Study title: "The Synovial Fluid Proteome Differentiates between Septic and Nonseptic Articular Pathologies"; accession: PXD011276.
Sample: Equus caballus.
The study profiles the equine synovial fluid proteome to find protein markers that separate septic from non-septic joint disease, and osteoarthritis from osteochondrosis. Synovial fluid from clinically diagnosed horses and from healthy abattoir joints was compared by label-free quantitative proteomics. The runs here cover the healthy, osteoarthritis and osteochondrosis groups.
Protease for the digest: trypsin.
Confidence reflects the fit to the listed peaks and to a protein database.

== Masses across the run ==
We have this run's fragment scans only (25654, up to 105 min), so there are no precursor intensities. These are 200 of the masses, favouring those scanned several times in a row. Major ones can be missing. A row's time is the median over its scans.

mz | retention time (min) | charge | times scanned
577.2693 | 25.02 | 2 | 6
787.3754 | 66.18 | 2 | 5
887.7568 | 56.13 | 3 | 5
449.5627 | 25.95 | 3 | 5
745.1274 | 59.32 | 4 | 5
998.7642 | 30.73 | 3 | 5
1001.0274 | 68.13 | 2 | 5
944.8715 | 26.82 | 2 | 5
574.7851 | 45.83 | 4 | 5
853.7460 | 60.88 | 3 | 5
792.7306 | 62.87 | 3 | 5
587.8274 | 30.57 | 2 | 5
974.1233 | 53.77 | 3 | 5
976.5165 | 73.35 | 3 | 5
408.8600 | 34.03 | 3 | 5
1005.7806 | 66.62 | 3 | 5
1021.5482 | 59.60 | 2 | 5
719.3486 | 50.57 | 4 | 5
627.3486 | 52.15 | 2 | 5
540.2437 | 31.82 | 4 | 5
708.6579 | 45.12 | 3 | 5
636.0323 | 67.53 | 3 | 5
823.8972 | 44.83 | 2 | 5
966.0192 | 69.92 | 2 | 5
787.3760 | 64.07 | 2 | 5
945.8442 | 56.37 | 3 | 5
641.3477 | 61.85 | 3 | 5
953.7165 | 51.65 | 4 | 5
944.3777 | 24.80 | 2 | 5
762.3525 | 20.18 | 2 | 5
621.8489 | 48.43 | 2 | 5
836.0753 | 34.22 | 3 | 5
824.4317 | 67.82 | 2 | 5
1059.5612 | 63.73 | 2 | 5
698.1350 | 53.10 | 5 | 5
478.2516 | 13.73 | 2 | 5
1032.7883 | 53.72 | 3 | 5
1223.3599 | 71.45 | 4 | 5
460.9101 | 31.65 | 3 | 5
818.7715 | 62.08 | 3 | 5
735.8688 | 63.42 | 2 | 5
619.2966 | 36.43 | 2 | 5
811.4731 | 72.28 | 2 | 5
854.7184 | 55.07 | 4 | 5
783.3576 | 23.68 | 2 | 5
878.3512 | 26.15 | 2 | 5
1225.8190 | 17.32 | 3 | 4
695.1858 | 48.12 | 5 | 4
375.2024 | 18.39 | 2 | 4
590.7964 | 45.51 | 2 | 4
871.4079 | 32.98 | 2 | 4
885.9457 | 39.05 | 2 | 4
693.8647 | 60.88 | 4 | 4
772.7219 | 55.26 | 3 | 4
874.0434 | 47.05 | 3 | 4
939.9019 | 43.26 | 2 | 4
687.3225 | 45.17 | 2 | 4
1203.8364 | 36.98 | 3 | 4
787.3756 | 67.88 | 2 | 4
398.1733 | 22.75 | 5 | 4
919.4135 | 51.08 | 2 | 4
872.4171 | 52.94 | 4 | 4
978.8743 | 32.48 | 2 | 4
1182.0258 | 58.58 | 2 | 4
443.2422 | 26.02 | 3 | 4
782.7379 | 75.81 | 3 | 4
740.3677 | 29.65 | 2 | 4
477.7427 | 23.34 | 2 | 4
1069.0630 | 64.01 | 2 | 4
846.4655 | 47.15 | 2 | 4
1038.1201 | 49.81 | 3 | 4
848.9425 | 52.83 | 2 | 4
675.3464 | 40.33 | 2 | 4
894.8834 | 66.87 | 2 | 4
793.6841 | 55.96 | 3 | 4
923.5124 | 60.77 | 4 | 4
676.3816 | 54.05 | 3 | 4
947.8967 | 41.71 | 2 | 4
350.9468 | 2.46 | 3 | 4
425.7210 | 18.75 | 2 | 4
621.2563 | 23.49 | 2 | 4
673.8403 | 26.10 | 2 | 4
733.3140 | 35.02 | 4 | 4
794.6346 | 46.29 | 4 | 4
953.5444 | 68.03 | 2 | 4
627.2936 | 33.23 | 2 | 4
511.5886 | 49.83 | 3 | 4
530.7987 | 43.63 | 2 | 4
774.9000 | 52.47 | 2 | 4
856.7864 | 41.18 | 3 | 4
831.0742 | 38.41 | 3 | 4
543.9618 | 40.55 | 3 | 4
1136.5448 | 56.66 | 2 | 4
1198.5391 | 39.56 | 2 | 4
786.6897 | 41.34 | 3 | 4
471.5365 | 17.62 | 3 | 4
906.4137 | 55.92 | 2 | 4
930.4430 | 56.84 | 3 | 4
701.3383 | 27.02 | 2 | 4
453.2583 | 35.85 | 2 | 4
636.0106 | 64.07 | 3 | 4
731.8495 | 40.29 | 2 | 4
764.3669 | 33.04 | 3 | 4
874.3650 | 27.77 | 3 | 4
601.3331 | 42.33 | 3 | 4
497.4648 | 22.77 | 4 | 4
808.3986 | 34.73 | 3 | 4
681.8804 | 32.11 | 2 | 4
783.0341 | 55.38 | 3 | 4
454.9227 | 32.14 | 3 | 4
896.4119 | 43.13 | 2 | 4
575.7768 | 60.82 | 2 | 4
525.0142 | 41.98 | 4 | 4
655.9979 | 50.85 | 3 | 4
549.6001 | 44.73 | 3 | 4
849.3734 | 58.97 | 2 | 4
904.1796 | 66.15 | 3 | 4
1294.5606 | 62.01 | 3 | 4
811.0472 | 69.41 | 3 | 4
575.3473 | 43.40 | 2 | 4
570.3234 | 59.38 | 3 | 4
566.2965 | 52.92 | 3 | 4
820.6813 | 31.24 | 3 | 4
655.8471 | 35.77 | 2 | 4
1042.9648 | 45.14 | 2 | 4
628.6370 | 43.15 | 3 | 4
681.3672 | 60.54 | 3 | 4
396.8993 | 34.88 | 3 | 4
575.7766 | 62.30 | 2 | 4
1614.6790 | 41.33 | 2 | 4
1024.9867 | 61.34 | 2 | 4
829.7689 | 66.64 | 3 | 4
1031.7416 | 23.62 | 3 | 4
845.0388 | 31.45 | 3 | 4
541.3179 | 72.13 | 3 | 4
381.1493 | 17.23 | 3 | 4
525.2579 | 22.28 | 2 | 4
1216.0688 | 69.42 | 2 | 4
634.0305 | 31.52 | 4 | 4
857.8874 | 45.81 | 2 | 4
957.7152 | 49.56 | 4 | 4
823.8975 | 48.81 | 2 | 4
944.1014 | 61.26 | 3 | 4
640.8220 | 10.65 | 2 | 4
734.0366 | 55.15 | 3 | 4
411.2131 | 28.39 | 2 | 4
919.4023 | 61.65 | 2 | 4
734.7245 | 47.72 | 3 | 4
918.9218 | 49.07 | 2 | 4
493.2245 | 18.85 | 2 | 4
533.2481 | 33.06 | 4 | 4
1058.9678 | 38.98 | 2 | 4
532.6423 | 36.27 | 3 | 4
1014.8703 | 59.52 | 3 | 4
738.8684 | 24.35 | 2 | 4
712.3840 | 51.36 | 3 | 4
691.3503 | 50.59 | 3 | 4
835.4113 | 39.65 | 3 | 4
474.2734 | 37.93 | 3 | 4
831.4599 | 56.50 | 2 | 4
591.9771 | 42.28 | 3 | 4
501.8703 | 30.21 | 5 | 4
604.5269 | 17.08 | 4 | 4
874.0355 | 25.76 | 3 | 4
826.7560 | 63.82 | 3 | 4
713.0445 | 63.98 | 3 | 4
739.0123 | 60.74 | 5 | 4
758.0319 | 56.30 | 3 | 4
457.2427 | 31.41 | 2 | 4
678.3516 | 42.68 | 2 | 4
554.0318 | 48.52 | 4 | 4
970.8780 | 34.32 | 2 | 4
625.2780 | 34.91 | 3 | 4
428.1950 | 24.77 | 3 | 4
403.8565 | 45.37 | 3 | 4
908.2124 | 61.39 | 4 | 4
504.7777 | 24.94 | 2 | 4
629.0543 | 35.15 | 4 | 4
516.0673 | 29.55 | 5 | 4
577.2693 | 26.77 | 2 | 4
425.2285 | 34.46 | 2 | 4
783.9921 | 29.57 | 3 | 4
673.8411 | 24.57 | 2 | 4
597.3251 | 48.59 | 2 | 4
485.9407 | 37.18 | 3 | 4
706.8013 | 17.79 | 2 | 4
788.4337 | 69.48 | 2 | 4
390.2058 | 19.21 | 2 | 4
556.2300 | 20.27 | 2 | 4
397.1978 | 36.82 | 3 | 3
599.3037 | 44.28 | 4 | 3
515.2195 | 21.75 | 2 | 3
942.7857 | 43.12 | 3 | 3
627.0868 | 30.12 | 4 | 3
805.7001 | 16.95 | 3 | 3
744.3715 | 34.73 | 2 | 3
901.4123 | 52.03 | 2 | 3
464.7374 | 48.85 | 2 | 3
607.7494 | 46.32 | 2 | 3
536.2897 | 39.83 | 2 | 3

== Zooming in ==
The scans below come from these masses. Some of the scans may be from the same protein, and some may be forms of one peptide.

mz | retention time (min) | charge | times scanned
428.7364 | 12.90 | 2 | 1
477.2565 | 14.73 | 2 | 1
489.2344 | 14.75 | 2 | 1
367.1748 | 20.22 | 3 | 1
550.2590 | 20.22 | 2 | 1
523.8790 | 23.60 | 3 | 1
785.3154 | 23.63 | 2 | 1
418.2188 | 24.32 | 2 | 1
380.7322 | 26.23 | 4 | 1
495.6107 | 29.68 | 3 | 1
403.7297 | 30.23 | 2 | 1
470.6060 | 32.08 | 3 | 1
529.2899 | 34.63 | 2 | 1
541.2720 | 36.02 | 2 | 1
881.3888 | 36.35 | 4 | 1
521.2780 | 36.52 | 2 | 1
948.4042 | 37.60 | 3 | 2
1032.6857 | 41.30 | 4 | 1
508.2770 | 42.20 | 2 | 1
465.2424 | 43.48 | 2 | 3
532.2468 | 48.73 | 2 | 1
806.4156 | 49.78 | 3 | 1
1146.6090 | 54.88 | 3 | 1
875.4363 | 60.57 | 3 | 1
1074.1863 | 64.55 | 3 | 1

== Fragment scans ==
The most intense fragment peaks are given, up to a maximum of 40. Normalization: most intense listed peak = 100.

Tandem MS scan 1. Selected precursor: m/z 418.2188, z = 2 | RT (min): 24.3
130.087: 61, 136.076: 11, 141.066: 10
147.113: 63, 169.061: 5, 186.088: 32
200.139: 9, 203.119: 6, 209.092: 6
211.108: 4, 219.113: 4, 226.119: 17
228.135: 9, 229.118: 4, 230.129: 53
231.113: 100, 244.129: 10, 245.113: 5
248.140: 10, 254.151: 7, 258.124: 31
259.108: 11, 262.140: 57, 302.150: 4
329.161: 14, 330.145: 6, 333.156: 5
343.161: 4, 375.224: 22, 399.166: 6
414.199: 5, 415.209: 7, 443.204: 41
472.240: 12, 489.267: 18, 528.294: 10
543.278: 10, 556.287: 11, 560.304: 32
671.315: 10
Interpreted peaks:
ion	m/z
y1-NH3	130.087
y1	147.113
internal-AN	186.088
internal-NL-CO	200.139
internal-FA	219.113
internal-NL	228.135
internal-LD	229.118
y2-H2O	244.129
y2-NH3	245.113
a2	248.140
b2-H2O	258.124
b2-NH3	259.108
y2	262.140
b3-H2O	329.161
b3-NH3	330.145
internal-FAN	333.156
internal-NLD	343.161
y3	375.224
internal-ANLD	414.199
b4-H2O	443.204
y4-NH3	472.240
y4	489.267
y5-NH3	543.278
b5-H2O	556.287
y5	560.304
b6-H2O	671.315
ID: QFANLDK (98%)
From: Vitamin K-dependent protein S (PROS1, A0A3Q2HAN3)

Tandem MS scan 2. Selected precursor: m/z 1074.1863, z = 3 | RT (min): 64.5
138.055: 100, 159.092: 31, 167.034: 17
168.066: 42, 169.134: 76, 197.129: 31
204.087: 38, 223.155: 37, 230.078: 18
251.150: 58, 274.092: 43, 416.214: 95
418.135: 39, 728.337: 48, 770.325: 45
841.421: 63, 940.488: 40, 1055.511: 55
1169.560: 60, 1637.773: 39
Interpreted peaks:
ion	m/z
immonium W	159.092
internal-PV-CO	169.134
internal-PV	197.129
a2	223.155
internal-DN	230.078
b2	251.150
y4	416.214
b6	728.337
y7	770.325
b7	841.421
b8	940.488
b9	1055.511
b10	1169.560
y15	1637.773
ID: HLDFNTLVDNISVDPVTGDLWVGC[Carbamidomethyl]HPN[Deamidated]GK (80%); alternatively another sequence or form (20%)
From: Paraoxonase (PON1, A0A9L0T0M3), if the peptide is right

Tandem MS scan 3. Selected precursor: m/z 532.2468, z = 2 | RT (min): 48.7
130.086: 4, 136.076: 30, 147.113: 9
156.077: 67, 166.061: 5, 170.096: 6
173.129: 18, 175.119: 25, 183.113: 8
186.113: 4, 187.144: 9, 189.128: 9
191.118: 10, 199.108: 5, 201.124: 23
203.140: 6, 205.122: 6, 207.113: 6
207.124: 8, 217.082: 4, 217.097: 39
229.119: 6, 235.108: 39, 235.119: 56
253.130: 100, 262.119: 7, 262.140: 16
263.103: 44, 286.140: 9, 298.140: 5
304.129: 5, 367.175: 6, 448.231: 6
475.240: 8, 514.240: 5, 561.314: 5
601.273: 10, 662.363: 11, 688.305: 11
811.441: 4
Interpreted peaks:
ion	m/z
y1	156.077
internal-LS-CO	173.129
internal-LS-H2O	183.113
internal-LS	201.124
internal-DL	229.119
a2	235.108
y2-H2O	235.119
y2	253.130
internal-FN	262.119
b2	263.103
y3	367.175
y4	514.240
y5	601.273
y6	688.305
ID: FDLSSFNPH (99%)
From: Paraoxonase (PON1, A0A9L0T0M3)

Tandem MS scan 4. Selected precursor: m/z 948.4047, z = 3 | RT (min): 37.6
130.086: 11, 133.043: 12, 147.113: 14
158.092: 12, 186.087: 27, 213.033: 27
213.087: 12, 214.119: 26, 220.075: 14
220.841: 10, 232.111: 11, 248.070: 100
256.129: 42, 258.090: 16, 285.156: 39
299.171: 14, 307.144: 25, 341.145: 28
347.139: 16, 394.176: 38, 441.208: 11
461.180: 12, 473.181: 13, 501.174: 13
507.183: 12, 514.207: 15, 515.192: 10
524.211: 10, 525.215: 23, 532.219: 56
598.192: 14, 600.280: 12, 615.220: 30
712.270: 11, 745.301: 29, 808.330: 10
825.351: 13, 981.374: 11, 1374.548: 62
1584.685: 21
Interpreted peaks:
ion	m/z
y1-NH3	130.086
immonium C(cam)	133.043
y1	147.113
internal-NA-CO	158.092
internal-NA	186.087
internal-PD	213.087
internal-VN	214.119
a2	220.075
b2	248.070
internal-PC[Carbamidomethyl]	258.090
internal-VNA	285.156
internal-NAI	299.171
y2	307.144
internal-PDQ	341.145
b3	347.139
y3	394.176
b4	461.180
internal-PDQC[Carbamidomethyl]	501.174
b5-H2O	514.207
b5-NH3	515.192
y4	525.215
b5	532.219
internal-PDQC[Carbamidomethyl]N	615.220
internal-PDQC[Carbamidomethyl]NP	712.270
y6	745.301
y11	1374.548
y13	1584.685
ID: SC[Carbamidomethyl]VNAIPDQC[Carbamidomethyl]NPLPC[Carbamidomethyl]KEDGYMSC[Carbamidomethyl]K (90%)
From: Vitamin K-dependent protein S (PROS1, A0A3Q2HAN3)

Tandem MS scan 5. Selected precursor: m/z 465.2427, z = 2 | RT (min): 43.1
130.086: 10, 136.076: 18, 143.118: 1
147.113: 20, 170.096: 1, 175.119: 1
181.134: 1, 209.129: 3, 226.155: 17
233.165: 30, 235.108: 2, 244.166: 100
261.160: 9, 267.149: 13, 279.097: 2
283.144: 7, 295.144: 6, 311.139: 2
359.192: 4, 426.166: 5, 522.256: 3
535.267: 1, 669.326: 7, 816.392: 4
Interpreted peaks:
ion	m/z
y1-NH3	130.086
immonium Y	136.076
y1	147.113
y2-H2O	226.155
a2	233.165
y2	244.166
b2	261.160
internal-FF-CO	267.149
internal-YD	279.097
internal-FY-CO	283.144
internal-FF	295.144
internal-FY	311.139
y3	359.192
internal-FYD	426.166
y4	522.256
y5	669.326
y6	816.392
ID: IFFYDPK (99%)
From: Paraoxonase (PON1, A0A9L0T0M3)

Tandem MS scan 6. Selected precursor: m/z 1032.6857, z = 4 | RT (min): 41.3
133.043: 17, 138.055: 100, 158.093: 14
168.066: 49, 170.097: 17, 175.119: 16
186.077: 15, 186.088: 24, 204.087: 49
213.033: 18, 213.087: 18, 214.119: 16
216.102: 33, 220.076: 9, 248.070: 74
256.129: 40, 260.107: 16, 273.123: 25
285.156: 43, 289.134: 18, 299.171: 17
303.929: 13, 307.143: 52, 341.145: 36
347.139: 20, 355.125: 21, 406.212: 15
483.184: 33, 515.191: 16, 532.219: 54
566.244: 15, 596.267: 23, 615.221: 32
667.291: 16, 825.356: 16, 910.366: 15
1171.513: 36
Interpreted peaks:
ion	m/z
immonium C(cam)	133.043
a2	220.076
b2	248.070
internal-VNA	285.156
y2-H2O	289.134
internal-NAI	299.171
y2	307.143
internal-PDQ	341.145
b3	347.139
y3	406.212
b5-NH3	515.191
b5	532.219
y4	566.244
internal-PDQC[Carbamidomethyl]N	615.221
y5	667.291
ID: SC[Carbamidomethyl]VNAIPDQC[Carbamidomethyl]NPLPC[Carbamidomethyl]KEDGYM[Oxidation]SC[Carbamidomethyl]KDGQATFTC[Carbamidomethyl]VC[Carbamidomethyl]K at M+1 (40%); alternatively SC[Carbamidomethyl]VNAIPDQC[Carbamidomethyl]NP[Oxidation]LPC[Carbamidomethyl]KEDGYMSC[Carbamidomethyl]KDGQATFTC[Carbamidomethyl]VC[Carbamidomethyl]K at M+1 (5%); alternatively SC[Carbamidomethyl]VNAIPDQC[Carbamidomethyl]NPLP[Oxidation]C[Carbamidomethyl]KEDGYMSC[Carbamidomethyl]KDGQATFTC[Carbamidomethyl]VC[Carbamidomethyl]K at M+1 (5%); alternatively SC[Carbamidomethyl]VNAIP[Oxidation]DQC[Carbamidomethyl]NPLPC[Carbamidomethyl]KEDGYMSC[Carbamidomethyl]KDGQATFTC[Carbamidomethyl]VC[Carbamidomethyl]K at M+1 (5%); alternatively another sequence or form (45%)
Positional isomers that this scan does not fully resolve.
From: Vitamin K-dependent protein S (PROS1, A0A3Q2HAN3), if the peptide is right

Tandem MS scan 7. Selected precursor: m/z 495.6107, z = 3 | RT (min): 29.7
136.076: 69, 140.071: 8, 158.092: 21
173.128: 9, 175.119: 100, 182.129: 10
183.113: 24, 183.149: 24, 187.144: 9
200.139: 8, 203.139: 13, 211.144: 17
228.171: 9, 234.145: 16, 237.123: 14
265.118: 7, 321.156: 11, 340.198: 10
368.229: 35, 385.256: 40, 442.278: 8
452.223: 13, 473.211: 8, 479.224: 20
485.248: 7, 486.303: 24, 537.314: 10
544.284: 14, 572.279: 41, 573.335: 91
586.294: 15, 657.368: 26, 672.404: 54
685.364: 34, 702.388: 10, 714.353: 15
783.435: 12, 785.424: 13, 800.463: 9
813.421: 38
Interpreted peaks:
ion	m/z
y1-NH3	158.092
y1	175.119
internal-PL-CO	183.149
internal-PL	211.144
y3-NH3	368.229
y3	385.256
internal-NRDS	473.211
b4	485.248
y4	486.303
a5	544.284
b5	572.279
y5	573.335
a6	657.368
y6	672.404
b6	685.364
y7-NH3	783.435
a7	785.424
y7	800.463
b7	813.421
ID: VNRDSLQVSTPLR (99%)
From: Vitamin K-dependent protein S (PROS1, A0A3Q2HAN3)

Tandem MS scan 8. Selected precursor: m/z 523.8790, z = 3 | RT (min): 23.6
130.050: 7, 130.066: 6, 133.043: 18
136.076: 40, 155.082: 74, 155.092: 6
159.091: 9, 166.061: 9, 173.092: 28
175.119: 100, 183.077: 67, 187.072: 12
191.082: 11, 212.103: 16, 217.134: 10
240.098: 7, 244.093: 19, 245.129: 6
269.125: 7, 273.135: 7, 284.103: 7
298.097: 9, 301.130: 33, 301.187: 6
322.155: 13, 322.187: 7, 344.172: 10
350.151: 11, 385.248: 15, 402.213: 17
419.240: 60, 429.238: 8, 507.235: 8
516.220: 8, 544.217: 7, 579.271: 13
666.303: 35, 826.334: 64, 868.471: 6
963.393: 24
Interpreted peaks:
ion	m/z
immonium C(cam)	133.043
immonium Y	136.076
a2	173.092
y1	175.119
b2-H2O	183.077
internal-GE	187.072
internal-PF-CO	217.134
b3-H2O	240.098
internal-GGE	244.093
internal-PF	245.129
internal-YH-CO	273.135
internal-HC[Carbamidomethyl]	298.097
internal-YH	301.130
y2	322.187
y3-NH3	402.213
y3	419.240
y4	579.271
y5	666.303
y6	826.334
y7	963.393
ID: EAGGEYHC[Carbamidomethyl]SC[Carbamidomethyl]PFR (99%)
From: Sushi, nidogen and EGF-like domain-containing protein 1 (SNED1, F6RXB8)

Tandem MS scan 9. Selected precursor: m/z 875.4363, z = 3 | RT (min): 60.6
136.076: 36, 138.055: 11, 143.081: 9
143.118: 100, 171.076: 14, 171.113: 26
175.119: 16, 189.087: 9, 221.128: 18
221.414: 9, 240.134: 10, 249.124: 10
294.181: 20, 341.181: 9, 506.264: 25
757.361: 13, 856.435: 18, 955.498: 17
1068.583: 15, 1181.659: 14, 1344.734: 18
Interpreted peaks:
ion	m/z
immonium Y	136.076
a2	143.118
internal-ST-H2O	171.076
b2	171.113
internal-ST	189.087
internal-TF-CO	221.128
b3-H2O	240.134
internal-TF	249.124
y2	294.181
b4-H2O	341.181
b5	506.264
y6	757.361
y7	856.435
y8	955.498
y9	1068.583
y10	1181.659
y11	1344.734
ID: GISTFTDEDNTVYLLVVNHPDFK (90%)
From: Paraoxonase (PON1, A0A9L0T0M3)

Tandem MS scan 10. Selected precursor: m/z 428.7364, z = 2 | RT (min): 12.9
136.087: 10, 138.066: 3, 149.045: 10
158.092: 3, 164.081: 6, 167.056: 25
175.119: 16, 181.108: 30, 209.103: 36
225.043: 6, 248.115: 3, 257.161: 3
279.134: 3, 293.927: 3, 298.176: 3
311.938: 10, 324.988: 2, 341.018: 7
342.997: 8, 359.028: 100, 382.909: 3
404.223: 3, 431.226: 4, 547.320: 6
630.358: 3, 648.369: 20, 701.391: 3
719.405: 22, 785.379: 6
Interpreted peaks:
ion	m/z
y1-NH3	158.092
y1	175.119
a2	181.108
b2	209.103
y2-NH3	257.161
y4-NH3	431.226
y5	547.320
y6-H2O	630.358
y6	648.369
y7-H2O	701.391
y7	719.405
ID: HATVSSVR (99%)
From: Sushi, nidogen and EGF-like domain-containing protein 1 (SNED1, F6RXB8)

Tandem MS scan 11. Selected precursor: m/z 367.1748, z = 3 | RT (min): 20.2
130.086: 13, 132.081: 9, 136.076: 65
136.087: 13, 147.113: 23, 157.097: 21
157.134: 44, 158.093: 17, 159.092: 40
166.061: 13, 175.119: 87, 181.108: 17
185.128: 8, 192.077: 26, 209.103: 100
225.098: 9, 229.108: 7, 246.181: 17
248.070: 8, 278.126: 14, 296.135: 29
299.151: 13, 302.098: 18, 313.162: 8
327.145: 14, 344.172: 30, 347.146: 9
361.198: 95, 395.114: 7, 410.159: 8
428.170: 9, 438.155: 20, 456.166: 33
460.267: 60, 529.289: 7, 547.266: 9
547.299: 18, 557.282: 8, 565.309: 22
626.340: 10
Interpreted peaks:
ion	m/z
y1-NH3	158.093
immonium W	159.092
y1	175.119
a2	181.108
b2	209.103
internal-HS	225.098
internal-SC[Carbamidomethyl]	248.070
b3-H2O	278.126
b3	296.135
y2-NH3	344.172
y2	361.198
a4	428.170
b4-H2O	438.155
b4	456.166
y3	460.267
y4-H2O	529.289
y4	547.299
y5-H2O	626.340
ID: AHSC[Carbamidomethyl]PSVWR (99%)
From: Vitamin K-dependent protein S (PROS1, A0A3Q2HAN3)

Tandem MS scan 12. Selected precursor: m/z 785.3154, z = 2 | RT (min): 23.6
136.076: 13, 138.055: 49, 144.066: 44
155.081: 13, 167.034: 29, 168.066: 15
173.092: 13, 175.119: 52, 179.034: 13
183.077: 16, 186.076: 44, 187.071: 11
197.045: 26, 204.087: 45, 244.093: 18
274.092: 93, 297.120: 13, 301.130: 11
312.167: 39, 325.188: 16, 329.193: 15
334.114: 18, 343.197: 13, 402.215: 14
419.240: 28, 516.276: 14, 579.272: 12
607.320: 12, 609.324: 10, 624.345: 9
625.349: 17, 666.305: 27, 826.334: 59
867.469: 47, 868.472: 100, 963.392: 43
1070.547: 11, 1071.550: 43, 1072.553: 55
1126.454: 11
Same neutral mass as scan 8, in a different charge state and at about the same time. Shared peaks include that scan's y1, y3, y4, y5, y6 and y7.
Interpreted peaks:
ion	m/z
immonium Y	136.076
a2	173.092
y1	175.119
b2-H2O	183.077
internal-GGE	244.093
b4-H2O	297.120
y3-NH3	402.215
y3	419.240
y4	579.272
y5	666.305
y6	826.334
y7	963.392
y8	1126.454
ID: EAGGEYHC[Carbamidomethyl]SC[Carbamidomethyl]PFR (99%)
From: Sushi, nidogen and EGF-like domain-containing protein 1 (SNED1, F6RXB8)

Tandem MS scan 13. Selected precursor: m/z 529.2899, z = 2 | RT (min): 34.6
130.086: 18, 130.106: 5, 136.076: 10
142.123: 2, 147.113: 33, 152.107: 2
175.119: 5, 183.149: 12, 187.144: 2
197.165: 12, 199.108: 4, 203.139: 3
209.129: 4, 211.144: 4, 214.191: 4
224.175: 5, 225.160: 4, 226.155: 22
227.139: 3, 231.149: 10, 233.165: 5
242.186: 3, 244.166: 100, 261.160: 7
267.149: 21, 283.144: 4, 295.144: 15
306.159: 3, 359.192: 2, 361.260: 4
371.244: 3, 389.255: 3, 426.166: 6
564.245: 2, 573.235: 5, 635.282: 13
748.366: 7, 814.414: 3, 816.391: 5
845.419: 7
Relative to scan 5, the neutral mass is about 128.09 Da heavier. The peaks in common include that scan's y1, y2, y3 and y6. Moved by the same mass: that scan's b2 to 389.255 (b3 here).
Interpreted peaks:
ion	m/z
y1-NH3	130.086
immonium Y	136.076
y1	147.113
a2	214.191
b2-H2O	224.175
b2-NH3	225.160
y2-H2O	226.155
y2-NH3	227.139
internal-IF-CO	233.165
b2	242.186
y2	244.166
internal-IF	261.160
internal-FF-CO	267.149
internal-FF	295.144
y3	359.192
a3	361.260
b3-H2O	371.244
b3	389.255
internal-FYD	426.166
internal-FFYD	573.235
b6	814.414
y6	816.391
ID: KIFFYDPK (99%)
From: Paraoxonase (PON1, A0A9L0T0M3)
Further peaks fit a co-eluting peptide: LTPLAEEMR [z=2] - y1 175.119, y2 306.159, y4 564.245, y5 635.282, y6 748.366, y7 845.419

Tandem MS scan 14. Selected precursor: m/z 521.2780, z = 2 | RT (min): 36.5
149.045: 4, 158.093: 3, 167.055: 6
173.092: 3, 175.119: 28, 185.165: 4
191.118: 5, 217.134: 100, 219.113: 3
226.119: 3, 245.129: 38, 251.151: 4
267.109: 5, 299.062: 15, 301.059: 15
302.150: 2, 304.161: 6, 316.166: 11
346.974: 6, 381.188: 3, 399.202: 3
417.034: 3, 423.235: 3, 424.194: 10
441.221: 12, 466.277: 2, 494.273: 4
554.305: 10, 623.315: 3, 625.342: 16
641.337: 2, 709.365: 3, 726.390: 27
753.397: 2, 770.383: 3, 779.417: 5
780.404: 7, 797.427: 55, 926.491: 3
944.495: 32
Interpreted peaks:
ion	m/z
y1-NH3	158.093
internal-AT	173.092
y1	175.119
internal-FA-CO	191.118
a2	217.134
internal-FA	219.113
b2	245.129
internal-LH	251.151
internal-HE	267.109
y2	304.161
b3	316.166
b4-H2O	399.202
internal-TALH	423.235
y3-NH3	424.194
y3	441.221
y4	554.305
y5	625.342
y6-NH3	709.365
y6	726.390
y7-H2O	779.417
y7-NH3	780.404
y7	797.427
y8-H2O	926.491
y8	944.495
ID: PFATALHER (99%)
From: Apolipoprotein A-IV (APOA4, A0A5F5PEE6)

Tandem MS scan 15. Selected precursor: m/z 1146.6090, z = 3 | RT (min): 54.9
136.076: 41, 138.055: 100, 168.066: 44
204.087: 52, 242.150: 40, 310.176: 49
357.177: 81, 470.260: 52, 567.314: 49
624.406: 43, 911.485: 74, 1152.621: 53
Interpreted peaks:
ion	m/z
immonium Y	136.076
b2	242.150
y2	310.176
b3	357.177
b4	470.260
y5	567.314
internal-PKVTVV	624.406
y9	911.485
y11	1152.621
ID: IQDILSEEPKVTVVYAENGTVLQGSTVASVYK (60%); alternatively another sequence or form (40%)
From: Paraoxonase (PON1, A0A9L0T0M3), if the peptide is right

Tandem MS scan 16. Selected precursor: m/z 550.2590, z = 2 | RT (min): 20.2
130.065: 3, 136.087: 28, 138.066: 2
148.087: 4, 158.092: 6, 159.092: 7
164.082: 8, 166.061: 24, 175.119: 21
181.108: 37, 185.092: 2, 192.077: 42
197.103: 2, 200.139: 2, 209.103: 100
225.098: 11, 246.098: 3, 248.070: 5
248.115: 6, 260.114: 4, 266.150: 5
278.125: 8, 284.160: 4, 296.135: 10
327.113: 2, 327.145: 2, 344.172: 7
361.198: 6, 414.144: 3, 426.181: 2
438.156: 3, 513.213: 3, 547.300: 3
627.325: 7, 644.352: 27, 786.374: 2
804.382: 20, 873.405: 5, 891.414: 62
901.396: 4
The same neutral mass as scan 11, in a different charge state and at about the same time. Recurring here: scan 11's b2, b3, y1, y2 and y4.
Interpreted peaks:
ion	m/z
y1-NH3	158.092
immonium W	159.092
y1	175.119
a2	181.108
internal-PS	185.092
internal-HS-CO	197.103
b2	209.103
internal-HS	225.098
internal-SC[Carbamidomethyl]	248.070
internal-PSV-H2O	266.150
b3-H2O	278.125
internal-PSV	284.160
b3	296.135
y2-NH3	344.172
y2	361.198
b4-H2O	438.156
y4	547.300
y5-NH3	627.325
y5	644.352
y6-H2O	786.374
y6	804.382
y7-H2O	873.405
y7	891.414
ID: AHSC[Carbamidomethyl]PSVWR (99%)
From: Vitamin K-dependent protein S (PROS1, A0A3Q2HAN3)

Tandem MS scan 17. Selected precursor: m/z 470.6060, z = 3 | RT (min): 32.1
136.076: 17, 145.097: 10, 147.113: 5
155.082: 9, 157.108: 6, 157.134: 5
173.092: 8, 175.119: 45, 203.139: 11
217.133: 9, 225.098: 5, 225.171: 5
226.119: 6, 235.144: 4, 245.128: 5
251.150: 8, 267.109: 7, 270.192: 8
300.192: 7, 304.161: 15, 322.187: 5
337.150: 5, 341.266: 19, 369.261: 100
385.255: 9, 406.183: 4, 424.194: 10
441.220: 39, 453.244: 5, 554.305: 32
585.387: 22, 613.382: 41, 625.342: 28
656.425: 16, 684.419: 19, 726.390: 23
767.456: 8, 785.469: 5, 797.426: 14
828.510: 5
Relative to scan 14, the neutral mass is about 368.25 Da heavier. The peaks in common include that scan's y1, y2, y3, y4, y5, y6 and y7. Shifted by that mass: that scan's b2 to 613.382 (b5 here), b3 to 684.419 (b6 here).
Interpreted peaks:
ion	m/z
internal-AT-CO	145.097
internal-AT-H2O	155.082
y1-H2O	157.108
internal-AT	173.092
y1	175.119
internal-PF-CO	217.133
internal-PF	245.128
internal-LH	251.150
internal-HE	267.109
b2	270.192
y2	304.161
internal-ALH	322.187
a3	341.266
b3	369.261
y3-NH3	424.194
y3	441.220
y4	554.305
a5	585.387
b5	613.382
y5	625.342
a6	656.425
b6	684.419
y6	726.390
b7-H2O	767.456
b7	785.469
y7	797.426
ID: RLVPFATALHER (99%)
From: Apolipoprotein A-IV (APOA4, A0A5F5PEE6)

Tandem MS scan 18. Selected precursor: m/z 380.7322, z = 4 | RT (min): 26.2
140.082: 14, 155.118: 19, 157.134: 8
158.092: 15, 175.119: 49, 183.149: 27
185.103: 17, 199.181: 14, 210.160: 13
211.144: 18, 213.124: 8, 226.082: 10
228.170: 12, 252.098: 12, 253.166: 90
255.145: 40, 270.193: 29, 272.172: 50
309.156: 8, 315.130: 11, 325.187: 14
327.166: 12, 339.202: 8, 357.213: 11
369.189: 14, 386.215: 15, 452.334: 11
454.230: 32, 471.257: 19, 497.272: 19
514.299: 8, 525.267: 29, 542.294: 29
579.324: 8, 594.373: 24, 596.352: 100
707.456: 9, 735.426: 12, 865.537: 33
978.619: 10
Interpreted peaks:
ion	m/z
y1-NH3	158.092
y1	175.119
b2-H2O	210.160
b2-NH3	211.144
b2	228.170
y2-NH3	255.145
internal-IR	270.193
y2	272.172
internal-ENA	315.130
internal-PIN	325.187
b3-H2O	339.202
b3	357.213
y3-NH3	369.189
y3	386.215
b4-NH3	454.230
b4	471.257
a5	514.299
b5-NH3	525.267
b5	542.294
y5-NH3	579.324
y5	596.352
y6-NH3	735.426
y7	865.537
y8	978.619
ID: KVENALIRPINPR (99%)
From: Vitamin K-dependent protein S (PROS1, A0A3Q2HAN3)

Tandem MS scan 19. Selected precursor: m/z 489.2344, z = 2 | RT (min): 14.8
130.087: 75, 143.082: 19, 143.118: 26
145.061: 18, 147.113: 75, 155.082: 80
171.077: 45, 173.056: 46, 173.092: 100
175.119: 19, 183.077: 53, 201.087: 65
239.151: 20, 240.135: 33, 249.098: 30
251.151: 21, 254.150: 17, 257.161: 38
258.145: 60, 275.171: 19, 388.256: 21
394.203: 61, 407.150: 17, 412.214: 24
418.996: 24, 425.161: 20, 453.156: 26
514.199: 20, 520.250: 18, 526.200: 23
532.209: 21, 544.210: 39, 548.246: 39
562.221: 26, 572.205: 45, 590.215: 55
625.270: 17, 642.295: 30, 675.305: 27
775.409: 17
Interpreted peaks:
ion	m/z
y1-NH3	130.087
y1	147.113
a2	173.092
b2-H2O	183.077
b2	201.087
internal-HL	251.151
y2-H2O	257.161
y2-NH3	258.145
y2	275.171
y3	388.256
a4	425.161
b4	453.156
internal-E[Cation:Al]HLQ	532.209
a5	562.221
b5-H2O	572.205
b5	590.215
ID: EAVEHLQK with an aluminium ion in place of three protons (+23.958 Da) (unlocalised) (90%)
From: Apolipoprotein A-IV (APOA4, A0A5F5PEE6)

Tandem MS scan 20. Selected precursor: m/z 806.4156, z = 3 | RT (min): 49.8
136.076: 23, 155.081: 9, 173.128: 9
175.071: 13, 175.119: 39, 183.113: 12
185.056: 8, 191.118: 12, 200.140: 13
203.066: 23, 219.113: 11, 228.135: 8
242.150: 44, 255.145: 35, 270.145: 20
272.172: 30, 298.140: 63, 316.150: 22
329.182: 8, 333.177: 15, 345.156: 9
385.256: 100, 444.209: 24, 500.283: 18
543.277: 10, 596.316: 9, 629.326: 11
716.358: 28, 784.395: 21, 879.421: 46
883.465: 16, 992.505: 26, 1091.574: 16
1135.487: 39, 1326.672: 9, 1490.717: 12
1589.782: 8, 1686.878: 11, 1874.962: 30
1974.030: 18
Interpreted peaks:
ion	m/z
immonium Y	136.076
a2	175.071
y1	175.119
b2-H2O	185.056
internal-QV-CO	200.140
b2	203.066
internal-QV	228.135
internal-LQ	242.150
y2-NH3	255.145
y2	272.172
b3-H2O	298.140
b3	316.150
internal-SLQ	329.182
y3	385.256
b4	444.209
y4	500.283
b5	543.277
internal-PLRNN[Deamidated]	596.316
y5	629.326
y6	716.358
y7	879.421
y8	992.505
y9	1091.574
b12	1326.672
y14	1686.878
y16	1874.962
y17	1974.030
ID: DSLQVSTPLRNN[Deamidated]VIYSEDLPR (55%); alternatively DSLQVSTPLRN[Deamidated]NVIYSEDLPR (30%); alternatively DSLQVSTPLR[Deamidated]NNVIYSEDLPR (10%)
Positional isomers that this scan does not fully resolve.
From: Vitamin K-dependent protein S (PROS1, A0A3Q2HAN3)

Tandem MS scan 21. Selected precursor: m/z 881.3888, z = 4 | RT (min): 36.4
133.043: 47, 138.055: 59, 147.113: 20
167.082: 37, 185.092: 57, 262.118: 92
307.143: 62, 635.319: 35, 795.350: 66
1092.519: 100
Interpreted peaks:
ion	m/z
immonium C(cam)	133.043
y1	147.113
internal-PS-H2O	167.082
internal-PS	185.092
b3	262.118
y2	307.143
y6	635.319
y7	795.350
y10	1092.519
ID: GGFVM[Oxidation]LSNEKDC[Carbamidomethyl]KDVDEC[Carbamidomethyl]TTQPSIC[Carbamidomethyl]GTAVC[Carbamidomethyl]K (60%); alternatively another sequence or form (40%)
From: Vitamin K-dependent protein S (PROS1, A0A3Q2HAN3), if the peptide is right

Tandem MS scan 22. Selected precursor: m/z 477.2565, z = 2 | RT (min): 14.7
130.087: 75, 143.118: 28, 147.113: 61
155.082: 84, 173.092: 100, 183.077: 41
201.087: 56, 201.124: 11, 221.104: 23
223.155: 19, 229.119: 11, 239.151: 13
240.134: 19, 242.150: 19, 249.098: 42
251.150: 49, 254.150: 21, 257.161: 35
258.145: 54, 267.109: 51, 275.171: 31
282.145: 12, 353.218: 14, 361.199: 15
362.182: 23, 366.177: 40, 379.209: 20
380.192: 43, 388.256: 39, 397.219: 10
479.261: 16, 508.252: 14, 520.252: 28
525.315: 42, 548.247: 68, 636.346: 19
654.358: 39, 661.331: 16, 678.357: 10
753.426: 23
Compared with scan 19, the neutral mass is about 23.96 Da lighter. Recurring here: scan 19's b2, y1, y2 and y3.
Interpreted peaks:
ion	m/z
y1-NH3	130.087
y1	147.113
a2	173.092
b2-H2O	183.077
b2	201.087
internal-VE-CO	201.124
internal-HL-CO	223.155
internal-VE	229.119
internal-LQ	242.150
internal-EH-H2O	249.098
internal-HL	251.150
y2-H2O	257.161
y2-NH3	258.145
internal-EH	267.109
y2	275.171
b3-H2O	282.145
internal-EHL-H2O	362.182
internal-VEH	366.177
internal-HLQ	379.209
internal-EHL	380.192
y3	388.256
internal-VEHL	479.261
internal-EHLQ	508.252
y4	525.315
b5-H2O	548.247
y5-H2O	636.346
y5	654.358
b6-H2O	661.331
y6	753.426
ID: EAVEHLQK (99%)
From: Apolipoprotein A-IV (APOA4, A0A5F5PEE6)

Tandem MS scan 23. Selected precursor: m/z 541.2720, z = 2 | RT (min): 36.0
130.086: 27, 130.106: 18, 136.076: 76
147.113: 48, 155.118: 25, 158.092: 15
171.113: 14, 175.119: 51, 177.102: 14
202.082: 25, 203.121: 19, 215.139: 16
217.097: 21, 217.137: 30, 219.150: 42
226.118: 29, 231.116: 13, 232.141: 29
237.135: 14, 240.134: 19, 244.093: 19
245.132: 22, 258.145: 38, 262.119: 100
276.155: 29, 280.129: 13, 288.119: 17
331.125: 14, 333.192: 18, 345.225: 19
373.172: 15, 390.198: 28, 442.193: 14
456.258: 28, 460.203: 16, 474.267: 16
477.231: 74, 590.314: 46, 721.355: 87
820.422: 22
Interpreted peaks:
ion	m/z
y1-NH3	130.086
y1	147.113
internal-SN	202.082
internal-VM-CO	203.121
internal-ML-CO	217.137
internal-VM	231.116
internal-NE	244.093
internal-ML	245.132
y2-H2O	258.145
b3	262.119
y2	276.155
internal-SNE	331.125
y3-NH3	373.172
y3	390.198
y4-NH3	460.203
y4	477.231
y5	590.314
y6	721.355
y7	820.422
ID: GGFVMLSNEK (99%)
From: Vitamin K-dependent protein S (PROS1, A0A3Q2HAN3)

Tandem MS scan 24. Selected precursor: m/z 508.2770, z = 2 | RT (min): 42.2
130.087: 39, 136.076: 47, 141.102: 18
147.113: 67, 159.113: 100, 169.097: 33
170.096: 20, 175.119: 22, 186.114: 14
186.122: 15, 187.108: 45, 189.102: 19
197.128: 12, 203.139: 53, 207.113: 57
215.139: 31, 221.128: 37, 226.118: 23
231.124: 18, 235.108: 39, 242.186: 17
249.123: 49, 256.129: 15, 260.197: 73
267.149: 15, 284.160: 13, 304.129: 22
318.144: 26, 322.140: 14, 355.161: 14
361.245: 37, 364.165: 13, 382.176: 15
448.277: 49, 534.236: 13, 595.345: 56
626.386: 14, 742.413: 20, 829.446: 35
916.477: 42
Interpreted peaks:
ion	m/z
y1-NH3	130.087
y1	147.113
a2	159.113
b2-H2O	169.097
b2	187.108
internal-TL-H2O	197.128
internal-SF-CO	207.113
internal-TL	215.139
internal-SF	235.108
y2-H2O	242.186
b3-H2O	256.129
y2	260.197
internal-SSF-H2O	304.129
internal-SSF	322.140
y3	361.245
internal-SFF-H2O	364.165
internal-SFF	382.176
y4	448.277
y5	595.345
y6	742.413
y7	829.446
y8	916.477
ID: VSSFFSTLK (99%)
From: Apolipoprotein A-IV (APOA4, A0A5F5PEE6)

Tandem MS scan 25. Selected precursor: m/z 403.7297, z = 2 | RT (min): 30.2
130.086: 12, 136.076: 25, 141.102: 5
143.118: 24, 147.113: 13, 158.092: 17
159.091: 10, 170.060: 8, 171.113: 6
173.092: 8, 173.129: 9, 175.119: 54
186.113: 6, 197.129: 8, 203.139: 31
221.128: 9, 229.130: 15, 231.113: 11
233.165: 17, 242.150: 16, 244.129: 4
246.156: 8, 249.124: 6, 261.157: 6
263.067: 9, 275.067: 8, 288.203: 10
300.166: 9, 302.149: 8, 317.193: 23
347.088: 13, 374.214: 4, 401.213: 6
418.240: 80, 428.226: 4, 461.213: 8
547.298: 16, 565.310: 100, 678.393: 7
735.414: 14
Interpreted peaks:
ion	m/z
internal-GL-CO	143.118
y1-NH3	158.092
internal-GL	171.113
internal-TA	173.092
y1	175.119
internal-FT-CO	221.128
y2-NH3	229.130
internal-FT-H2O	231.113
b3	242.150
internal-TAA	244.129
y2	246.156
internal-FT	249.124
y3-NH3	300.166
y3	317.193
y4-NH3	401.213
y4	418.240
y5-H2O	547.298
y5	565.310
y6	678.393
y7	735.414
ID: AGLFTAAR (99%)
From: Vitamin K-dependent protein S (PROS1, A0A3Q2HAN3)

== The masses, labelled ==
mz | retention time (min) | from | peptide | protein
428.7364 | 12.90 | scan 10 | HATVSSVR | SNED1
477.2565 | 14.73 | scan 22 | EAVEHLQK | APOA4
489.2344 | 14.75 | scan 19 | EAVEHLQK and an aluminium ion in place of three protons (+23.958 Da), position not fixed by the fragments | APOA4
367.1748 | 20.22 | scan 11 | AHSC[Carbamidomethyl]PSVWR | PROS1
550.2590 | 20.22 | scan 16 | AHSC[Carbamidomethyl]PSVWR | PROS1
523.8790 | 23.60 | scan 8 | EAGGEYHC[Carbamidomethyl]SC[Carbamidomethyl]PFR | SNED1
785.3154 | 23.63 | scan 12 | EAGGEYHC[Carbamidomethyl]SC[Carbamidomethyl]PFR | SNED1
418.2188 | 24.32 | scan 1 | QFANLDK | PROS1
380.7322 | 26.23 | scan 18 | KVENALIRPINPR | PROS1
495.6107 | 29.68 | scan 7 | VNRDSLQVSTPLR | PROS1
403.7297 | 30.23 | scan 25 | AGLFTAAR | PROS1
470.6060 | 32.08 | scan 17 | RLVPFATALHER | APOA4
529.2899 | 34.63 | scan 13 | KIFFYDPK | PON1
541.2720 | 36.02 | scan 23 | GGFVMLSNEK | PROS1
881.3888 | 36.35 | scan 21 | GGFVM[Oxidation]LSNEKDC[Carbamidomethyl]KDVDEC[Carbamidomethyl]TTQPSIC[Carbamidomethyl]GTAVC[Carbamidomethyl]K (uncertain) | PROS1, if the peptide is right
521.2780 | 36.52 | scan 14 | PFATALHER | APOA4
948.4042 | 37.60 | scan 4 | SC[Carbamidomethyl]VNAIPDQC[Carbamidomethyl]NPLPC[Carbamidomethyl]KEDGYMSC[Carbamidomethyl]K | PROS1
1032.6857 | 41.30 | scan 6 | SC[Carbamidomethyl]VNAIPDQC[Carbamidomethyl]NPLPC[Carbamidomethyl]KEDGYM[Oxidation]SC[Carbamidomethyl]KDGQATFTC[Carbamidomethyl]VC[Carbamidomethyl]K at M+1 (only a guess) | PROS1, if the peptide is right
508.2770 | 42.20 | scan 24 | VSSFFSTLK | APOA4
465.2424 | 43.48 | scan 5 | IFFYDPK | PON1
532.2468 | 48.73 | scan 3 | FDLSSFNPH | PON1
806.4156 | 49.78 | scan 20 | DSLQVSTPLRNN[Deamidated]VIYSEDLPR (site uncertain) | PROS1
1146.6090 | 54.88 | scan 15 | IQDILSEEPKVTVVYAENGTVLQGSTVASVYK (uncertain) | PON1, if the peptide is right
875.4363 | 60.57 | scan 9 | GISTFTDEDNTVYLLVVNHPDFK | PON1
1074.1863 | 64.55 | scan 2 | HLDFNTLVDNISVDPVTGDLWVGC[Carbamidomethyl]HPN[Deamidated]GK (uncertain) | PON1, if the peptide is right

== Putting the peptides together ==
- Scans 1, 4, 7, 11, 16, 18, 20, 23 and 25: 8 peptides of Vitamin K-dependent protein S (PROS1, A0A3Q2HAN3). These scans cover residues 331-338, 349-372, 425-434, 670-682, 815-845 and 899-907 of its 912 residues. Scans 6 and 21 may belong here too.
- Scans 3, 5, 9 and 13: 4 peptides of Paraoxonase (PON1, A0A9L0T0M3). These scans cover residues 107-138 and 290-297 of its 355 residues. Scans 2 and 15 may belong here too.
- Scans 8, 10 and 12: 2 peptides of Sushi, nidogen and EGF-like domain-containing protein 1 (SNED1, F6RXB8). These scans cover residues 604-616 and 1039-1046 of its 1421 residues.
- Scans 14, 17, 19, 22 and 24: 4 peptides of Apolipoprotein A-IV (APOA4, A0A5F5PEE6). These scans cover residues 44-51, 79-90 and 351-359 of its 381 residues.